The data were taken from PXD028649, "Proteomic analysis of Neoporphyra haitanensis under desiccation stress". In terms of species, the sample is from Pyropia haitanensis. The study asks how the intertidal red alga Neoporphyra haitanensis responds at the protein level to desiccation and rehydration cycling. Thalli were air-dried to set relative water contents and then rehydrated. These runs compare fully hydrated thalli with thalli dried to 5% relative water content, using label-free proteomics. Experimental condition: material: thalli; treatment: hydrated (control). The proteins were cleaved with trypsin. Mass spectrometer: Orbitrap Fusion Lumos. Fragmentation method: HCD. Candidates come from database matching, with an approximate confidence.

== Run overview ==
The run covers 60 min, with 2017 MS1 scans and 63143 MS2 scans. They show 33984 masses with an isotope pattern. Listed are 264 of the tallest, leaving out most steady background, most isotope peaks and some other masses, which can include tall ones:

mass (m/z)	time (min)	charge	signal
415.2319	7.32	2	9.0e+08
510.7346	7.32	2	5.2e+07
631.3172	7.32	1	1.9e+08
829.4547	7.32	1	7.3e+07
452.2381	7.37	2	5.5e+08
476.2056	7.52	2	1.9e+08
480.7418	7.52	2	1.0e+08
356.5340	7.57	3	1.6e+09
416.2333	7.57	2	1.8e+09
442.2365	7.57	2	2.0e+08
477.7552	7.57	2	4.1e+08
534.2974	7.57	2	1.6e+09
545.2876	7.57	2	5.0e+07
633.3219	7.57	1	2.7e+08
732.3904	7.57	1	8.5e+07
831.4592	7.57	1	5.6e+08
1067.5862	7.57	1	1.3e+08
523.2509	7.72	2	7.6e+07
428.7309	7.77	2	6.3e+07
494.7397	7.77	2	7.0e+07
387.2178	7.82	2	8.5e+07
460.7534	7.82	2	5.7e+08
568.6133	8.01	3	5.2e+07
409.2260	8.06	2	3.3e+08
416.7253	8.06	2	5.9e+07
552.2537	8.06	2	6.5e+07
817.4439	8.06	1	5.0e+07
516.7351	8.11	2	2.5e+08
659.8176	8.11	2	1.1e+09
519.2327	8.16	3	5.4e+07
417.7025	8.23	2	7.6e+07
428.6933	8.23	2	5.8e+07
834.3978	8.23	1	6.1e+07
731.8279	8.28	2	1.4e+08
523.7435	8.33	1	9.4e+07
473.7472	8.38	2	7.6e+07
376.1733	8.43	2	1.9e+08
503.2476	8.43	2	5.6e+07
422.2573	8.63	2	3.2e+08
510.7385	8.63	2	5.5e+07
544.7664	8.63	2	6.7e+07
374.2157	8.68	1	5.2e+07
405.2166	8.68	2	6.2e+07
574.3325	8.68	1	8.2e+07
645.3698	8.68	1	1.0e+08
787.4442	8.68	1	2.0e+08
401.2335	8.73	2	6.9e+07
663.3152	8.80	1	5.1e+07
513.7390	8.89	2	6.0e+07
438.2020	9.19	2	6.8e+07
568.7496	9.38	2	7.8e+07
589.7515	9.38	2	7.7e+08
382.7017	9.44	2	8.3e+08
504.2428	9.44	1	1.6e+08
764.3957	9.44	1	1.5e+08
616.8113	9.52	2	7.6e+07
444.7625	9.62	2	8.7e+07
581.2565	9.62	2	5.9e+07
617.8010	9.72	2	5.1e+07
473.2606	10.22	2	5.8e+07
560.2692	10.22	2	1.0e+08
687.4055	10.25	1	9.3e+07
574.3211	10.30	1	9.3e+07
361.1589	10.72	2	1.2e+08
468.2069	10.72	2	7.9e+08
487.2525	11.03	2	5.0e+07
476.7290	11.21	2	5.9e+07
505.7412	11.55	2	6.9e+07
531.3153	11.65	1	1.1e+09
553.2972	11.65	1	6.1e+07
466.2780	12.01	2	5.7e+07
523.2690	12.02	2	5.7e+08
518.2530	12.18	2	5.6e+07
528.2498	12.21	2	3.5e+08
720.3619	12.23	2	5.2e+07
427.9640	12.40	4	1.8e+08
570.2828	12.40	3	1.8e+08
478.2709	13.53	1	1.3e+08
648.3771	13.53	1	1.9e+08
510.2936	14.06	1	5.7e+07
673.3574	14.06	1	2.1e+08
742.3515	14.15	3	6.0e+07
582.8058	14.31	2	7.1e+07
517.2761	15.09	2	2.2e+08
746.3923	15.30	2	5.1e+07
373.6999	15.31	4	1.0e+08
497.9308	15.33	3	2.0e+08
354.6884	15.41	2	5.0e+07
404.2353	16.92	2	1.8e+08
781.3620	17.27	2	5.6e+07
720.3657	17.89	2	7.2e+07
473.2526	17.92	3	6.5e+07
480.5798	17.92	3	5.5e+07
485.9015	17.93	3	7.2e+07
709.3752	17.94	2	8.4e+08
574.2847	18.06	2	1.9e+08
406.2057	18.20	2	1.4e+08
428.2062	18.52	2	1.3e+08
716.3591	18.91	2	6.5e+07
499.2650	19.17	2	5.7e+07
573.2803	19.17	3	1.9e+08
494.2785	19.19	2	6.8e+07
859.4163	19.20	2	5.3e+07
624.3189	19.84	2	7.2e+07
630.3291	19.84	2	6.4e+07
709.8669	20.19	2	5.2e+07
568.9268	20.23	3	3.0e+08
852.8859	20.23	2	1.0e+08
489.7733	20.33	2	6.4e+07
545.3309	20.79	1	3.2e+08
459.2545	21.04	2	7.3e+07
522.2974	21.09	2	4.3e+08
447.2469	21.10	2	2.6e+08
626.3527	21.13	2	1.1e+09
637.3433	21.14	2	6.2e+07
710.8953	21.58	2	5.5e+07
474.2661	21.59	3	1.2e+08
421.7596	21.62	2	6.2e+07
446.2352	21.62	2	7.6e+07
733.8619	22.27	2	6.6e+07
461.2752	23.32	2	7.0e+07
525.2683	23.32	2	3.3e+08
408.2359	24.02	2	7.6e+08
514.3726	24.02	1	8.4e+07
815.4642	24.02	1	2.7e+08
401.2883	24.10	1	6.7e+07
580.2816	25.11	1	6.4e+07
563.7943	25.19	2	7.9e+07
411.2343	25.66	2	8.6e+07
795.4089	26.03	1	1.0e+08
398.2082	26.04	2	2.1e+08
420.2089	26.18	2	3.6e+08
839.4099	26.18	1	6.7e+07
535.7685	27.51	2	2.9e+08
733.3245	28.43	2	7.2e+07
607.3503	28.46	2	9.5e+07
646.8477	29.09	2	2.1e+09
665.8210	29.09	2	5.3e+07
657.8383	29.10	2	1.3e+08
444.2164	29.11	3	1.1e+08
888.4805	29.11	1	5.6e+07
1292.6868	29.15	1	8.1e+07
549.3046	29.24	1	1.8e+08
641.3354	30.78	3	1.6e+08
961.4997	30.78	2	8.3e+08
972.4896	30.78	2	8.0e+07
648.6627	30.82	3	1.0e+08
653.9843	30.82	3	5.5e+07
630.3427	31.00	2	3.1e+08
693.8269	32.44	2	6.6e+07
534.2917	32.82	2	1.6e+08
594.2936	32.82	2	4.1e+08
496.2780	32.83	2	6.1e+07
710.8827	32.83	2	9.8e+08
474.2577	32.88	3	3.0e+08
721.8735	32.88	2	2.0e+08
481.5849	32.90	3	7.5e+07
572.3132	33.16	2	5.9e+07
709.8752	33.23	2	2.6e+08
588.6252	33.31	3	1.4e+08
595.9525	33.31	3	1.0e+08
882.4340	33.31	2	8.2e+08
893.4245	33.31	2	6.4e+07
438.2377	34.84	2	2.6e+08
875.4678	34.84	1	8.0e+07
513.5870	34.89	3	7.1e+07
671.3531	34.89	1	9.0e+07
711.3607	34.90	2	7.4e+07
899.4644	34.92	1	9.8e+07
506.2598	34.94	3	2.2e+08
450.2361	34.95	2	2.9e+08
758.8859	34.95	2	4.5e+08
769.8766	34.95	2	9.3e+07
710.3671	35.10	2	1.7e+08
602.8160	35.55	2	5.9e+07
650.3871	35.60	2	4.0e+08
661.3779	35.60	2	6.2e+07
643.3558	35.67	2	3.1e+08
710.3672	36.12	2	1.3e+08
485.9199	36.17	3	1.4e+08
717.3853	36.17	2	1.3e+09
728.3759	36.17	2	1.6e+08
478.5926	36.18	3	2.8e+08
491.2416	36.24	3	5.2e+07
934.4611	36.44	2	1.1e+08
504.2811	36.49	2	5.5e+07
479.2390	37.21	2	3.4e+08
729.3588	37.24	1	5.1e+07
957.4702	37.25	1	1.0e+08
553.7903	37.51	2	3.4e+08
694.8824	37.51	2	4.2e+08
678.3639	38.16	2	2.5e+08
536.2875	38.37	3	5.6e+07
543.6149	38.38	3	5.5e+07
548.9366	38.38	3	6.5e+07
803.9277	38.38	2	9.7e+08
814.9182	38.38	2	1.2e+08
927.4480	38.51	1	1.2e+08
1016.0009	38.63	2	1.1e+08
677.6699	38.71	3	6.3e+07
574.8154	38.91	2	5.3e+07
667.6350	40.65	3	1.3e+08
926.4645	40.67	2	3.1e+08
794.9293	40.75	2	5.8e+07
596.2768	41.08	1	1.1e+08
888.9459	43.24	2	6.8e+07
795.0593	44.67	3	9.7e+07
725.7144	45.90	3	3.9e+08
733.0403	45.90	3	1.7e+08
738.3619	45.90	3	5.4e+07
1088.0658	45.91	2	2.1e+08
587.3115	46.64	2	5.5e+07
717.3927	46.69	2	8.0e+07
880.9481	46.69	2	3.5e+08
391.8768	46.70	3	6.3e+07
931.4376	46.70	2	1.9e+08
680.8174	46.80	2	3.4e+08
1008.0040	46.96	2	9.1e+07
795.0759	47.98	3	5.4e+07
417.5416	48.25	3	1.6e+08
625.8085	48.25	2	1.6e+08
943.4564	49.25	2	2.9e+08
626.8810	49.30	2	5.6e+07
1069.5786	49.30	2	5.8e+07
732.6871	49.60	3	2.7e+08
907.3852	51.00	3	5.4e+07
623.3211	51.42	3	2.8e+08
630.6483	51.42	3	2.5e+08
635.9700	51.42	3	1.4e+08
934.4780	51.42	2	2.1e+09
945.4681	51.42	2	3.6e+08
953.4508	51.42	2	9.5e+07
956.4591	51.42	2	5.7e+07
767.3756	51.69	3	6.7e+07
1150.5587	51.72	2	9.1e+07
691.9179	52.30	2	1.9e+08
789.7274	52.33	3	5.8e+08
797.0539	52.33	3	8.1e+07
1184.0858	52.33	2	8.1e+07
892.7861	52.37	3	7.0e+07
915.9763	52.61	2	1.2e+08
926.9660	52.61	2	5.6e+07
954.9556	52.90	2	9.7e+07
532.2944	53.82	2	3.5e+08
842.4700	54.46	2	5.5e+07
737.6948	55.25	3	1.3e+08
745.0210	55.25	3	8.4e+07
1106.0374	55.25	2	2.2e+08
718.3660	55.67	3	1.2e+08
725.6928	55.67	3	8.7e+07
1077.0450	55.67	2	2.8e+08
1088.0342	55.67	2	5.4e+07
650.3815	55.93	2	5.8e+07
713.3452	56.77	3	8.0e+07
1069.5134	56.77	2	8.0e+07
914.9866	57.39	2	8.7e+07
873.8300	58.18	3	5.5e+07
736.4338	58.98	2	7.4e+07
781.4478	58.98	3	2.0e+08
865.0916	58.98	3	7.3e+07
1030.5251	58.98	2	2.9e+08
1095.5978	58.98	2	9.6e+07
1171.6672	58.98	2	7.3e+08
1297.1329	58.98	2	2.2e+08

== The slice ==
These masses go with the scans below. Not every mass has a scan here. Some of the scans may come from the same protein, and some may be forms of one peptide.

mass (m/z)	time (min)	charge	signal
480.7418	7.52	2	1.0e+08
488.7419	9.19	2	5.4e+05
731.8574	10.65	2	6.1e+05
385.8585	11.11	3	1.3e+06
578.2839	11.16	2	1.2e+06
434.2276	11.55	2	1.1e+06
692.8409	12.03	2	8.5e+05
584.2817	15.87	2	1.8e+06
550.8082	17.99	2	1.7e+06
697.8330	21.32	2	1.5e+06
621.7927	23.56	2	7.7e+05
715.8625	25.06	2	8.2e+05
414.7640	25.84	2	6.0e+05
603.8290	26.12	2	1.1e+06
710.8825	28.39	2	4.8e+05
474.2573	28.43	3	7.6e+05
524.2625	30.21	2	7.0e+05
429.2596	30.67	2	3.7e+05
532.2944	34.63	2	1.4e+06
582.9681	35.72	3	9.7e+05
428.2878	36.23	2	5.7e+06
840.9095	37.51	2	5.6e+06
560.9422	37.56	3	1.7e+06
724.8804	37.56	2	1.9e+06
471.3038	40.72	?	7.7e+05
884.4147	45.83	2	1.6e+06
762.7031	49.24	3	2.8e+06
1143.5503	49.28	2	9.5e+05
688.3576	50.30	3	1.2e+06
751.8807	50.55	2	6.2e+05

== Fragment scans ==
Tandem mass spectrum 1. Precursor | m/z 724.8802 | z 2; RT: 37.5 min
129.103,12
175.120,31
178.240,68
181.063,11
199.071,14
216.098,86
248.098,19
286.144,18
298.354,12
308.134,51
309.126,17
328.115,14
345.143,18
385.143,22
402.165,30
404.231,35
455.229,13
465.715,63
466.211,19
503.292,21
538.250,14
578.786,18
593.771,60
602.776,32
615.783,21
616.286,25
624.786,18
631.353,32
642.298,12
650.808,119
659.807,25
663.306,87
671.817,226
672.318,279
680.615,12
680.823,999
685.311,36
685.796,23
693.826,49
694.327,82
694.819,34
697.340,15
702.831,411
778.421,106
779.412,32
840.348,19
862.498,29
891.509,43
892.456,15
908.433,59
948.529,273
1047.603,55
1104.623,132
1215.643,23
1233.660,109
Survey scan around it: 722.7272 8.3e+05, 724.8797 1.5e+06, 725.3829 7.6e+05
Fragment matches:
- 175.120: y1
- 404.231: y3
- 503.292: y4
- 631.353: y5
- 778.421: y6
- 891.509: y7
- 948.529: y8
- 1047.603: y9
- 1104.623: y10
- 1233.660: y11
- 216.098: b2
- 345.143: b3
- 402.165: b4
- 1215.643: y11-H2O
- 199.071: b2-NH3
- 328.115: b3-NH3
- 385.143: b4-NH3
Interpretation: SQEGVGLFQVTQR (confidence 0.99)

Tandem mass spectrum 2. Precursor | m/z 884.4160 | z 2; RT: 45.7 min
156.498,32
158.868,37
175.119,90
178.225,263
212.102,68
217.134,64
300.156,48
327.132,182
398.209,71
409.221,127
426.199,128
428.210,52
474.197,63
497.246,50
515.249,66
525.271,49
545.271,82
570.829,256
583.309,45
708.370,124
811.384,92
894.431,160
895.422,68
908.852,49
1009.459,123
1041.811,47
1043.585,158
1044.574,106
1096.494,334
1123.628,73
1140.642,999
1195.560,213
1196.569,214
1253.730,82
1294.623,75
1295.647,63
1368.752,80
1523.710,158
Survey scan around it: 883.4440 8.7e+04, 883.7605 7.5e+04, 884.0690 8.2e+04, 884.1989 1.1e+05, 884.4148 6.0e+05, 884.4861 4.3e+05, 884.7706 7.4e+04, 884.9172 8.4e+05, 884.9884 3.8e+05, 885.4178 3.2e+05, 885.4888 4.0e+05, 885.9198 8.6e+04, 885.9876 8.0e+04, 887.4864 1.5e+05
Fragment matches:
- 175.119: y1
- 409.221: y3
- 708.370: y6
- 894.431: y8
- 1009.459: y9
- 1096.494: y10
- 1195.560: y11
- 1294.623: y12
- 1523.710: y15
- 474.197: b5
- 217.134: a2
- 212.102: int. PGG
- 300.156: int. ADL
- 327.132: int. PGGD
- 426.199: int. PGGDV
- 525.271: int. PGGDVV
- 1196.569: y11 isotope
Interpretation: FPGGDVVSDADLADYAR (confidence 0.99)

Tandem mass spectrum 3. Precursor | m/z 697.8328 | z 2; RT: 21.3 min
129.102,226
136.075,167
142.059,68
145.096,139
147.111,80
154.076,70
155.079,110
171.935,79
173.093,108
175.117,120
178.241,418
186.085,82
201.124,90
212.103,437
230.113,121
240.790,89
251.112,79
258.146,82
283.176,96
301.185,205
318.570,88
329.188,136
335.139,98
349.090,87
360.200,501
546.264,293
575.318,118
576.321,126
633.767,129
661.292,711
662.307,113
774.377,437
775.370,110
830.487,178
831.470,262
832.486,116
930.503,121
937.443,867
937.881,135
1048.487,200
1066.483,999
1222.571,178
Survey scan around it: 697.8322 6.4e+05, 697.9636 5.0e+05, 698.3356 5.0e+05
Fragment matches:
- 175.117: y1
- 360.200: y3
- 546.264: y5
- 661.292: y6
- 774.377: y7
- 937.443: y8
- 1066.483: y9
- 1222.571: y11
- 662.307: y12 2+
- 173.093: b2
- 230.113: b3
- 329.188: b4
- 1048.487: y9-H2O
- 155.079: b2-H2O
- 212.103: b3-H2O
- 145.096: a2
- 258.146: int. TGV
- 136.075: Imm-Y
Interpretation: ATGVEYIDADGQR (confidence 0.99)

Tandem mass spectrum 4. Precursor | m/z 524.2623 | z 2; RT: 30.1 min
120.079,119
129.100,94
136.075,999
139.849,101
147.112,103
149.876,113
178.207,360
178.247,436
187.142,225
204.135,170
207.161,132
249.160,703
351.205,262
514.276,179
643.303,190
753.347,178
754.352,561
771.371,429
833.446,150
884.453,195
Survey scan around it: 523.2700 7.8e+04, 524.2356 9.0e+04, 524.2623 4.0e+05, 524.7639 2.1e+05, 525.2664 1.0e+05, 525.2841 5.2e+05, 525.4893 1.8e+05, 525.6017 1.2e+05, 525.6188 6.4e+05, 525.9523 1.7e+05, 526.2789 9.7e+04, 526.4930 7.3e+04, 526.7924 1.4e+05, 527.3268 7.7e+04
Fragment matches:
- 147.112: y1
- 204.135: y2
- 351.205: y3
- 514.276: y4
- 643.303: y5
- 771.371: y6
- 884.453: y7
- 753.347: y6-H2O
- 754.352: y6-NH3
- 249.160: a2
- 120.079: Imm-F
- 136.075: Imm-Y
Interpretation: YLQEYFGK (confidence 0.99)

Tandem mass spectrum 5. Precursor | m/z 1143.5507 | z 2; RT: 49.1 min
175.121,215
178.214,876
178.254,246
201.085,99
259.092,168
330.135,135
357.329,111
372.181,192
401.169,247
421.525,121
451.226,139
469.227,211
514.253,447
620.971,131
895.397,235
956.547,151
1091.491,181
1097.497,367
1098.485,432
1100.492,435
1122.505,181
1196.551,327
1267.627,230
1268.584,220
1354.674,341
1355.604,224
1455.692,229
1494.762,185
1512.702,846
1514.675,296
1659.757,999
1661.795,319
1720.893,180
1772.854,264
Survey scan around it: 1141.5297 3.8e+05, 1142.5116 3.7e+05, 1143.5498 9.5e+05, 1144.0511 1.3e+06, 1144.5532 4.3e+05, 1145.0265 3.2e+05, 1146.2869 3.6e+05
Fragment matches:
- 175.121: y1
- 451.226: y3
- 895.397: y8
- 1097.497: y10
- 1196.551: y11
- 1455.692: y14
- 1512.702: y15
- 1659.757: y16
- 1772.854: y17
- 401.169: b4
- 514.253: b5
- 259.092: int. EE
- 372.181: int. EEL
Interpretation: AAEELIFGTSAVTTGASNDFER (confidence 0.90)

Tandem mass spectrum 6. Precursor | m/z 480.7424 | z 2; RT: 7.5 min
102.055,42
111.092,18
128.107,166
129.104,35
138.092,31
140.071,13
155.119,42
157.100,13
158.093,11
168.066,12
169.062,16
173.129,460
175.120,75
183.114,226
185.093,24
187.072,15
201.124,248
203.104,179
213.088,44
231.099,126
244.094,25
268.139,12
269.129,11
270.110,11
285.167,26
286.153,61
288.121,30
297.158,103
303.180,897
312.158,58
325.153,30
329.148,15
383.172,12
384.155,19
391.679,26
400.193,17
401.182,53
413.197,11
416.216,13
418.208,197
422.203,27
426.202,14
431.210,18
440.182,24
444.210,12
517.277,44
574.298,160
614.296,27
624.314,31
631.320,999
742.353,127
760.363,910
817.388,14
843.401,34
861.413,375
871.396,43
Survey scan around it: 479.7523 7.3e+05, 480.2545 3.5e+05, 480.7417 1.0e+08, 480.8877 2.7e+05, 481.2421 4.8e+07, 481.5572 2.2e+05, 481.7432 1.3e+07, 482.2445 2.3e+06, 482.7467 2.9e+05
Fragment matches:
- 175.120: y1
- 303.180: y2
- 418.208: y3
- 517.277: y4
- 574.298: y5
- 631.320: y6
- 760.363: y7
- 861.413: y8
- 431.210: y8 2+
- 201.124: b2
- 444.210: b5
- 158.093: y1-NH3
- 285.167: y2-H2O
- 286.153: y2-NH3
- 400.193: y3-H2O
- 401.182: y3-NH3
- 614.296: y6-NH3
- 742.353: y7-H2O
- 843.401: y8-H2O
- 422.203: y8-H2O 2+
- 183.114: b2-H2O
- 312.158: b3-H2O
- 426.202: b5-H2O
- 173.129: a2
- 416.216: a5
- 129.104: int. GV-CO
- 157.100: int. GV
- 169.062: int. EG-H2O
- 187.072: int. EG
- 203.104: int. TE-CO
- 213.088: int. TE-H2O
- 231.099: int. TE
- 244.094: int. DQ
- 270.110: int. TEG-H2O
- 288.121: int. TEG
- 329.148: int. GGVD
- 102.055: Imm-E
Interpretation: VTEGGVDQR (confidence 0.99)

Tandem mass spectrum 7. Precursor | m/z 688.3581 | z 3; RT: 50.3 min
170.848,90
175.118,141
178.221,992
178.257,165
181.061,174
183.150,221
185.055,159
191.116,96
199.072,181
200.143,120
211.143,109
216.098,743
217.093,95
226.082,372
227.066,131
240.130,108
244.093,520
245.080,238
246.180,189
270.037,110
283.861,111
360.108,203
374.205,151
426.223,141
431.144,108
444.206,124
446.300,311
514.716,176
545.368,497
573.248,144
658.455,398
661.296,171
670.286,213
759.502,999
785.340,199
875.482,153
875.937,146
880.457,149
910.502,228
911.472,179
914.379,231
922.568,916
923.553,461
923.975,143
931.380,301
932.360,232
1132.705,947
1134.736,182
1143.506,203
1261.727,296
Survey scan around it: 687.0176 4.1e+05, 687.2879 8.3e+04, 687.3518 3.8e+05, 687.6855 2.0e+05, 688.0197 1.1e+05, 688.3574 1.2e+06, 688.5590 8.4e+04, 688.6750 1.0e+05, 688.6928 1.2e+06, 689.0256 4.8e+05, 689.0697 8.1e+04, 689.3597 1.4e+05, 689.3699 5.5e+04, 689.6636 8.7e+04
Fragment matches:
- 246.180: y2
- 446.300: y4
- 545.368: y5
- 658.455: y6
- 759.502: y7
- 922.568: y8
- 1132.705: y10
- 910.502: y16 2+
- 244.093: b2
- 931.380: b8
- 514.716: b9 2+
- 226.082: b2-H2O
- 227.066: b2-NH3
- 216.098: a2
- 200.143: int. AK
- 245.080: int. ED
- 360.108: int. DED
- 431.144: int. DEDA
Interpretation: NEDEDAKEPLYTLVTVVK (confidence 0.99)

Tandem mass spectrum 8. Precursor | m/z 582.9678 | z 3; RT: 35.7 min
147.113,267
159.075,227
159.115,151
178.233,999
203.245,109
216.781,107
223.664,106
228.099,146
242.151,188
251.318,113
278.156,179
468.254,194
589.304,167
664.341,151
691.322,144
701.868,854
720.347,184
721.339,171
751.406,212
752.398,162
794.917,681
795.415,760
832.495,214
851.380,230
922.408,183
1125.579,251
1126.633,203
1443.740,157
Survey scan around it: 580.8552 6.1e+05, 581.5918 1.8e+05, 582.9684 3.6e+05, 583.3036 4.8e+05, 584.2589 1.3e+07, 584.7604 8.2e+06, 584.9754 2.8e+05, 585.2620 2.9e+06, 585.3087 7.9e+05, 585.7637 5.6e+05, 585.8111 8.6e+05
Fragment matches:
- 147.113: y1
- 278.156: y2
- 721.339: y6
- 701.868: y12 2+
- 751.406: y13 2+
- 794.917: y14 2+
- 159.075: b2
- 228.099: b3-H2O
- 795.415: y14 2+ isotope
Interpretation: SASVTDRPVIEAGWMK (confidence 0.90)

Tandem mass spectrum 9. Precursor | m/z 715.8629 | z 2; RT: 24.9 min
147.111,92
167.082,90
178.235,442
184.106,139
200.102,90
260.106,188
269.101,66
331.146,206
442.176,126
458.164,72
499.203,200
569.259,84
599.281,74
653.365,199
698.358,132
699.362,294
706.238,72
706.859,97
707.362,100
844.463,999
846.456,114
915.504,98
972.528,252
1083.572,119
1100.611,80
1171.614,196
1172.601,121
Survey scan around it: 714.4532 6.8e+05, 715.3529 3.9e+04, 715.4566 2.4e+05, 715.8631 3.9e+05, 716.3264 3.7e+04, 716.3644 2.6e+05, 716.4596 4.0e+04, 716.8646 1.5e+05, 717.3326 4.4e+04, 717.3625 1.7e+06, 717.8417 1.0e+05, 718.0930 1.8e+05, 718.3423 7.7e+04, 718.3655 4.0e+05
Fragment matches:
- 147.111: y1
- 844.463: y8
- 915.504: y9
- 972.528: y10
- 1171.614: y12
- 260.106: b2
- 331.146: b3
- 442.176: b4-NH3
- 499.203: b5-NH3
- 569.259: b6-H2O
- 706.859: p-H2O 2+
- 200.102: int. AQ
- 707.362: p-H2O 2+ isotope
Interpretation: QMAQGAPPVSSMVK (confidence 0.90)

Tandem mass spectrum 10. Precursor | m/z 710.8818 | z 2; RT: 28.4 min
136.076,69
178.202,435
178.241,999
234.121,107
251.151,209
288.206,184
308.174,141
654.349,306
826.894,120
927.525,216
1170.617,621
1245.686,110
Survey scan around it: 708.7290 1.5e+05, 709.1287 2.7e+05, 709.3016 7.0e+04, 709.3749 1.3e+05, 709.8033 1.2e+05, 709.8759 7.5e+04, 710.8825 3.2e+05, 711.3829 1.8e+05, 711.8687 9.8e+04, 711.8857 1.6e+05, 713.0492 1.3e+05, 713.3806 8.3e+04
Fragment matches:
- 288.206: y2
- 927.525: y9
- 1170.617: y12
- 654.349: y13 2+
- 251.151: b2
- 308.174: b3
Interpretation: IHGADGPLAVSDLR (confidence 0.90)

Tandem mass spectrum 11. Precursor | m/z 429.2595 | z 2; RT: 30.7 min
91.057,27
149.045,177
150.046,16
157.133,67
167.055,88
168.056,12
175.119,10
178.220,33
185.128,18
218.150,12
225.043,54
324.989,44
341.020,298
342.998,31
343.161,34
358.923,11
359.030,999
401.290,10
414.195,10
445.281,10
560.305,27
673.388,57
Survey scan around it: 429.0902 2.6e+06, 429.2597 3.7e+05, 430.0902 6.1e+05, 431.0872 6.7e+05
Fragment matches:
- 218.150: y2
- 445.281: y4
- 560.305: y5
- 673.388: y6
- 185.128: b2
- 157.133: a2
Interpretation: ALLDNLAK (confidence 0.85)

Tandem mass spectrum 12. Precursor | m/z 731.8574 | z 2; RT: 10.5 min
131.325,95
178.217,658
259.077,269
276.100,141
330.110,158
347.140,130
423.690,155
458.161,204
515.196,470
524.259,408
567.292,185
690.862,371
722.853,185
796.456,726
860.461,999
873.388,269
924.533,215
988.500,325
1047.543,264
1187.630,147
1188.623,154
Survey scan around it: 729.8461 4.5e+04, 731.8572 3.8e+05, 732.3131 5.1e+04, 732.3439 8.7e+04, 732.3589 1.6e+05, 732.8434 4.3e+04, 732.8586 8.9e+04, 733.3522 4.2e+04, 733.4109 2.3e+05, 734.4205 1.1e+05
Fragment matches:
- 567.292: y5
- 860.461: y8
- 988.500: y10
- 1187.630: y12
- 276.100: b2
- 347.140: b3
- 796.456: y8-CH4SO
- 259.077: b2-NH3
- 330.110: b3-NH3
- 458.161: b4-NH3
- 515.196: b5-NH3
- 722.853: p-H2O 2+
- 1188.623: y12 isotope
Interpretation: QM[+15.9949]AQGAPPVSSM[+15.9949]VK (confidence 0.90)

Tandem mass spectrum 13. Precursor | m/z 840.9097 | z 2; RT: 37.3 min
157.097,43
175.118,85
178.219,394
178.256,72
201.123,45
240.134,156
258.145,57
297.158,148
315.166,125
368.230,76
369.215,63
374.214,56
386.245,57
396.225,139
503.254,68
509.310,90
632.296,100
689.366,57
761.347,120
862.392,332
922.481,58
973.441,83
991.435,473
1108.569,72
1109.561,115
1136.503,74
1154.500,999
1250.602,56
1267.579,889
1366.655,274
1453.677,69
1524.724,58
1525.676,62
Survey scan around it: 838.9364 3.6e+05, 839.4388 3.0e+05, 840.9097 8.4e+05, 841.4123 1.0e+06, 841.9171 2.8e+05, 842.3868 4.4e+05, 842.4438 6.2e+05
Fragment matches:
- 175.118: y1
- 374.214: y3
- 503.254: y4
- 632.296: y5
- 761.347: y6
- 862.392: y7
- 991.435: y8
- 1154.500: y9
- 1267.579: y10
- 1366.655: y11
- 1524.724: y13
- 157.097: b2
- 315.166: b4
- 973.441: y8-H2O
- 1136.503: y9-H2O
- 297.158: b4-H2O
- 396.225: b5-H2O
- 509.310: b6-H2O
- 201.123: int. TV
- 240.134: int. VGT-H2O
- 258.145: int. VGT
Interpretation: GVGTVLYETEEEAQR (confidence 0.99)

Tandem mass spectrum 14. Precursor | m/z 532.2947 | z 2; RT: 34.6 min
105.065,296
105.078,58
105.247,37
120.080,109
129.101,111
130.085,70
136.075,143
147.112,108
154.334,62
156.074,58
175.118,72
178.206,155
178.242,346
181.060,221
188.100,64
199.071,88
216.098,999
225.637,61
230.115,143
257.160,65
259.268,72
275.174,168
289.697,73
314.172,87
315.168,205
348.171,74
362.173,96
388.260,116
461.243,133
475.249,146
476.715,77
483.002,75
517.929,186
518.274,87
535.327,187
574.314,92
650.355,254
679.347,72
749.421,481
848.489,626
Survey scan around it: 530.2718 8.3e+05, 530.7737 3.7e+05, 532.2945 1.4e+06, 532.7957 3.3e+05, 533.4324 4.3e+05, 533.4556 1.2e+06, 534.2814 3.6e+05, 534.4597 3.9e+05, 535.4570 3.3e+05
Fragment matches:
- 147.112: y1
- 275.174: y2
- 388.260: y3
- 535.327: y4
- 650.355: y5
- 749.421: y6
- 848.489: y7
- 216.098: b2
- 315.168: b3
- 129.101: y1-H2O
- 130.085: y1-NH3
- 257.160: y2-H2O
- 199.071: b2-NH3
- 188.100: a2
- 314.172: int. VVD
- 362.173: int. VDF
- 461.243: int. VVDF
- 120.080: Imm-F
Interpretation: SQVVDFLQK (confidence 0.99)

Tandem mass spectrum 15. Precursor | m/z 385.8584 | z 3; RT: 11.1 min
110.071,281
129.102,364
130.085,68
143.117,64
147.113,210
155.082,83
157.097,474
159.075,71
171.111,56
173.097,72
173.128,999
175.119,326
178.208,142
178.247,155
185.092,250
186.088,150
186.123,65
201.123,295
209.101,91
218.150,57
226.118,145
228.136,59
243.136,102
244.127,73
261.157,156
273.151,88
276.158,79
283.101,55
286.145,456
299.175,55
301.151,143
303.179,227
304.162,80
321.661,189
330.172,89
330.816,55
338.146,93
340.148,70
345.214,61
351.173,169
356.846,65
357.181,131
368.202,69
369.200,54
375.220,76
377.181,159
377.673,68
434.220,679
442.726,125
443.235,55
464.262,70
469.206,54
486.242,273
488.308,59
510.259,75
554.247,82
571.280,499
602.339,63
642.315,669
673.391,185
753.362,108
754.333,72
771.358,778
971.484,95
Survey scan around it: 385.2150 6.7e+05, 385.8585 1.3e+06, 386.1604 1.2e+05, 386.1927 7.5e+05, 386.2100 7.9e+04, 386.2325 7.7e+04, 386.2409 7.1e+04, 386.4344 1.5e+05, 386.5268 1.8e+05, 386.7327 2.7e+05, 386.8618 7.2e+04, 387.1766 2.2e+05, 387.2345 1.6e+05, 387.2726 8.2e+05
Fragment matches:
- 175.119: y1
- 303.179: y2
- 434.220: y3
- 571.280: y4
- 286.145: y4 2+
- 642.315: y5
- 321.661: y5 2+
- 771.358: y6
- 442.726: y7 2+
- 971.484: y8
- 486.242: y8 2+
- 356.846: y9 3+
- 185.092: b2
- 209.101: y3-NH3 2+
- 554.247: y4-NH3
- 754.333: y6-NH3
- 377.181: y6-H2O 2+
- 377.673: y6-NH3 2+
- 157.097: a2
- 244.127: a3
- 173.128: int. SL-CO
- 201.123: int. SL
- 243.136: int. LE
- 338.146: int. EAH
- 340.148: int. AHM
- 110.071: Imm-H
Interpretation: SPSLEAHMQR (confidence 0.99)

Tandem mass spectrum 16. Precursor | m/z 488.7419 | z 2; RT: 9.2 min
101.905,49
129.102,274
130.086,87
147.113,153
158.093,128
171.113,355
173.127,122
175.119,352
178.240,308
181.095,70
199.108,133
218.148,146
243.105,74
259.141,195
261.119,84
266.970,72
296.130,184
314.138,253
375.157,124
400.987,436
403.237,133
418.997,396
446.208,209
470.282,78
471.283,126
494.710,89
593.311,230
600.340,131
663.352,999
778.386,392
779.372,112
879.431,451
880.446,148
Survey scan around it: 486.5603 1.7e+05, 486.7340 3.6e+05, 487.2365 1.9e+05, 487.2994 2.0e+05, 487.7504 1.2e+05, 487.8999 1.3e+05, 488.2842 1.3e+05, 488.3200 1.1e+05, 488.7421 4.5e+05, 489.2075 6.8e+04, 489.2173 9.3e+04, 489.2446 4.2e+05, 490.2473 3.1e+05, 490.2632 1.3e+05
Fragment matches:
- 147.113: y1
- 218.148: y2
- 403.237: y4
- 663.352: y6
- 778.386: y7
- 879.431: y8
- 199.108: b2
- 314.138: b3
- 130.086: y1-NH3
- 181.095: b2-H2O
- 296.130: b3-H2O
- 171.113: a2
- 446.208: int. PYNA
Interpretation: PTDPYNAAK (confidence 0.99)

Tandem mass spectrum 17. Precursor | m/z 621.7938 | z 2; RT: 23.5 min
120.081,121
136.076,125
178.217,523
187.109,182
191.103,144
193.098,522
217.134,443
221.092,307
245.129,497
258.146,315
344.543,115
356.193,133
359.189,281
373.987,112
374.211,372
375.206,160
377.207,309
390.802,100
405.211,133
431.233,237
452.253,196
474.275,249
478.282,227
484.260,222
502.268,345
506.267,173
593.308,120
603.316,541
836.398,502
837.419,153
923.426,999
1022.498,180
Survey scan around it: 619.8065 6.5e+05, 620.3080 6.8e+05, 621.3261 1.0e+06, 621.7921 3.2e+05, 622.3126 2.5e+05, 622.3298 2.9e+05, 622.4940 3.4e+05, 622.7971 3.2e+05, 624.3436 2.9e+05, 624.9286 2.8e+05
Fragment matches:
- 478.282: y4
- 593.308: y5
- 836.398: y8
- 923.426: y9
- 1022.498: y10
- 221.092: b2
- 193.098: a2
- 120.081: Imm-F
- 136.076: Imm-Y
Interpretation: GYVSGGEDGFVR (confidence 0.90)

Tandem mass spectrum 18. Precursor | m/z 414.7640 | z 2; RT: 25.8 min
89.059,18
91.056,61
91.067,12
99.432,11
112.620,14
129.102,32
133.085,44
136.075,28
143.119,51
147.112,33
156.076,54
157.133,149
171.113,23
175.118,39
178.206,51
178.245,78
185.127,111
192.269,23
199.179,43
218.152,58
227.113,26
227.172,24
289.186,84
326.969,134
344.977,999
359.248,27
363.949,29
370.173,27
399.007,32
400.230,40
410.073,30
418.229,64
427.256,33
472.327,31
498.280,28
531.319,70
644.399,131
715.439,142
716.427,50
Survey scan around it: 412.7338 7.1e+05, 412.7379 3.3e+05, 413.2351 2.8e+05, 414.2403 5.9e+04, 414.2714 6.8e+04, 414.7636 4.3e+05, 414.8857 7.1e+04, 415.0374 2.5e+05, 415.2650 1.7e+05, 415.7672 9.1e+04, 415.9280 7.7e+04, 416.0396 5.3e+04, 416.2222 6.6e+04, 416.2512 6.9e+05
Fragment matches:
- 147.112: y1
- 218.152: y2
- 289.186: y3
- 418.229: y4
- 531.319: y5
- 644.399: y6
- 715.439: y7
- 185.127: b2
- 129.102: y1-H2O
- 157.133: a2
- 427.256: int. ALIE
Interpretation: IALIEAAK (confidence 0.99)

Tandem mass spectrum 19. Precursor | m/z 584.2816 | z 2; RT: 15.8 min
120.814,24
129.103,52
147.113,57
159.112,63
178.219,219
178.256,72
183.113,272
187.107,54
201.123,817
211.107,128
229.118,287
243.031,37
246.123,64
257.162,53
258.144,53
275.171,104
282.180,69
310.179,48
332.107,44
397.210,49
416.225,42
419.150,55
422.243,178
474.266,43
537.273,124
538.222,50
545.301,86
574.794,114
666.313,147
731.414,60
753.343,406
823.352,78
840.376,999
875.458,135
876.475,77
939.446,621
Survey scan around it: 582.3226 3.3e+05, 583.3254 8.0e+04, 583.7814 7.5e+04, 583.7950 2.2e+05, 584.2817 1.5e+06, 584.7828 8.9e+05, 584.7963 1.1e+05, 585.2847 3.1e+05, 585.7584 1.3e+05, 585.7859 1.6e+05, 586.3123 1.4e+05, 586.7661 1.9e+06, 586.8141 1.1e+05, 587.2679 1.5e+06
Fragment matches:
- 147.113: y1
- 275.171: y2
- 422.243: y3
- 537.273: y4
- 666.313: y5
- 753.343: y6
- 840.376: y7
- 939.446: y8
- 229.118: b2
- 129.103: y1-H2O
- 257.162: y2-H2O
- 258.144: y2-NH3
- 823.352: y7-NH3
- 211.107: b2-H2O
- 310.179: b3-H2O
- 397.210: b4-H2O
- 201.123: a2
- 159.112: int. VS-CO
- 187.107: int. VS
- 332.107: int. SED
Interpretation: EVVSSEDFQK (confidence 0.99)

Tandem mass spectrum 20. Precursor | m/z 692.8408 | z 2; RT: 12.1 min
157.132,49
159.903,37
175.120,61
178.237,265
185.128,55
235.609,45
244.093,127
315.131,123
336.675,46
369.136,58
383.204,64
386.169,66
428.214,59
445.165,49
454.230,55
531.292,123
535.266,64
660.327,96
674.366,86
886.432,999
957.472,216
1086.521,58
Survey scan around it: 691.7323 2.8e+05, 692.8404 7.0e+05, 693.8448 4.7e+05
Fragment matches:
- 175.120: y1
- 531.292: y5
- 660.327: y6
- 886.432: y8
- 957.472: y9
- 1086.521: y10
- 185.128: b2
- 428.214: b4
- 157.132: a2
- 244.093: int. NE
- 315.131: int. NEA
Interpretation: ALNEAPEEPSTAR (confidence 0.99)

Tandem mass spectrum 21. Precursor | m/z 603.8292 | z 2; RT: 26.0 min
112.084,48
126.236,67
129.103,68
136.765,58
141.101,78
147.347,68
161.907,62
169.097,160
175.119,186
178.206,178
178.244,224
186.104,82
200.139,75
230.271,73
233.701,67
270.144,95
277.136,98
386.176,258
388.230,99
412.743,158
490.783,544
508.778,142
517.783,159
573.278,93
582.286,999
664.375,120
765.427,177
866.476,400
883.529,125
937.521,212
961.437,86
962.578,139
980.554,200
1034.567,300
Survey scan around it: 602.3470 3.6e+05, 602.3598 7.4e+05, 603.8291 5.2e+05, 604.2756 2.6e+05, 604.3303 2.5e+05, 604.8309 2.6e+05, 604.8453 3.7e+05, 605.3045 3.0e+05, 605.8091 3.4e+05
Fragment matches:
- 175.119: y1
- 388.230: y4
- 664.375: y6
- 765.427: y7
- 866.476: y8
- 937.521: y9
- 1034.567: y10
- 517.783: y10 2+
- 270.144: b3
- 508.778: y10-H2O 2+
Interpretation: ATPATTYLAAAR (confidence 0.99)

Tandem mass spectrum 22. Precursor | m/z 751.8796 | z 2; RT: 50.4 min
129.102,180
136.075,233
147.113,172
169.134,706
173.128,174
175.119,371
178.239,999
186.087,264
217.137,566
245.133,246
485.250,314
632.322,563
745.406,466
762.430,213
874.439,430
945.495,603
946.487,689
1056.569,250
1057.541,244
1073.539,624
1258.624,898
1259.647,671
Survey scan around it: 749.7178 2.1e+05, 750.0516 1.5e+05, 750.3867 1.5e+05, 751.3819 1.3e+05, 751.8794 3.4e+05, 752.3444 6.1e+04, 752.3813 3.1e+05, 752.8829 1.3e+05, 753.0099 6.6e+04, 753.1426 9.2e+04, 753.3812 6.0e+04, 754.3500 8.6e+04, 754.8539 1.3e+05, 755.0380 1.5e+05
Fragment matches:
- 175.119: y1
- 485.250: y3
- 632.322: y4
- 745.406: y5
- 874.439: y6
- 945.495: y7
- 1073.539: y8
- 1258.624: y10
- 245.133: b2
- 217.137: a2
- 186.087: int. GQ
- 136.075: Imm-Y
Interpretation: LMGQQAEIFFYR (confidence 0.99)

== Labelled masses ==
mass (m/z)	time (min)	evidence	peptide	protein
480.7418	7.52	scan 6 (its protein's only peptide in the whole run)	VTEGGVDQR	petF (rests on one peptide)
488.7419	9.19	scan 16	PTDPYNAAK	ycf39
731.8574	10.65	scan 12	QM[+15.9949]AQGAPPVSSM[+15.9949]VK	Uncharacterized protein (A0ACC3BMM8)
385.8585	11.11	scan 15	SPSLEAHMQR	Uncharacterized protein (A0ACC3BUY1)
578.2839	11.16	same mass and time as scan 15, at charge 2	SPSLEAHMQR	Uncharacterized protein (A0ACC3BUY1)
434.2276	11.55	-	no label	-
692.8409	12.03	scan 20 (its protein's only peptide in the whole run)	ALNEAPEEPSTAR	Uncharacterized protein (A0ACC3BXG4) (rests on one peptide)
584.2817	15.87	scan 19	EVVSSEDFQK	Uncharacterized protein (A0ACC3BMM8)
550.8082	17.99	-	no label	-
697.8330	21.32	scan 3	ATGVEYIDADGQR	Choline dehydrogenase (A0A515J4I8)
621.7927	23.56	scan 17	GYVSGGEDGFVR	Uncharacterized protein (A0ACC3BQV4)
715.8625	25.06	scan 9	QMAQGAPPVSSMVK	Uncharacterized protein (A0ACC3BMM8)
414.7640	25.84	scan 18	IALIEAAK	ycf39
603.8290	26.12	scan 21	ATPATTYLAAAR	Choline dehydrogenase (A0A515J4I8)
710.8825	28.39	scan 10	IHGADGPLAVSDLR	Choline dehydrogenase (A0A515J4I8)
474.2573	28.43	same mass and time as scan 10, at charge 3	IHGADGPLAVSDLR	Choline dehydrogenase (A0A515J4I8)
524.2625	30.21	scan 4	YLQEYFGK	ycf39
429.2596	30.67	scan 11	ALLDNLAK	Uncharacterized protein (A0ACC3BMM8)
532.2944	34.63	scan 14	SQVVDFLQK	ycf39
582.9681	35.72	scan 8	SASVTDRPVIEAGWMK	Choline dehydrogenase (A0A515J4I8)
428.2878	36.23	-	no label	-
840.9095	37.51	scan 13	GVGTVLYETEEEAQR	Uncharacterized protein (A0ACC3BUY1)
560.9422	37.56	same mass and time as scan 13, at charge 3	GVGTVLYETEEEAQR	Uncharacterized protein (A0ACC3BUY1)
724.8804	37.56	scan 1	SQEGVGLFQVTQR	Choline dehydrogenase (A0A515J4I8)
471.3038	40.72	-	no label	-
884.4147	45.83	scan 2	FPGGDVVSDADLADYAR	Choline dehydrogenase (A0A515J4I8)
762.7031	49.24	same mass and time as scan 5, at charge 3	AAEELIFGTSAVTTGASNDFER	Uncharacterized protein (A0ACC3BMM8)
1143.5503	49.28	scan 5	AAEELIFGTSAVTTGASNDFER	Uncharacterized protein (A0ACC3BMM8)
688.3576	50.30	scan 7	NEDEDAKEPLYTLVTVVK	Uncharacterized protein (A0ACC3BW29)
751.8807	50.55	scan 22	LMGQQAEIFFYR	Uncharacterized protein (A0ACC3BQV4)

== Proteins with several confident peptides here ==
- Scans 1, 2, 3, 8, 10 and 21: 6 peptides of Choline dehydrogenase (A0A515J4I8, Pyropia yezoensis). These scans cover residues 241-254, 284-296, 301-312, 341-353, 534-549 and 582-598 of its 679 residues.
- Scans 4, 14, 16 and 18: 4 peptides of Ycf39 (ycf39, M9PRZ6, Pyropia haitanensis). These scans cover residues 76-84, 91-98, 126-134 and 291-298 of its 319 residues.
- Scans 5, 9, 11, 12 and 19: 4 peptides of Uncharacterized protein (I4F81_001363, A0ACC3BMM8, Pyropia yezoensis). These scans cover residues 635-656, 692-705, 732-739 and 745-754 of its 771 residues.
- Scans 13 and 15: 2 peptides of Uncharacterized protein (I4F81_004293, A0ACC3BUY1, Pyropia yezoensis). These scans cover residues 77-86 and 234-248 of its 272 residues.
- Scans 17 and 22: 2 peptides of Uncharacterized protein (I4F81_002370, A0ACC3BQV4, Pyropia yezoensis). These scans cover residues 93-104 and 277-288 of its 302 residues.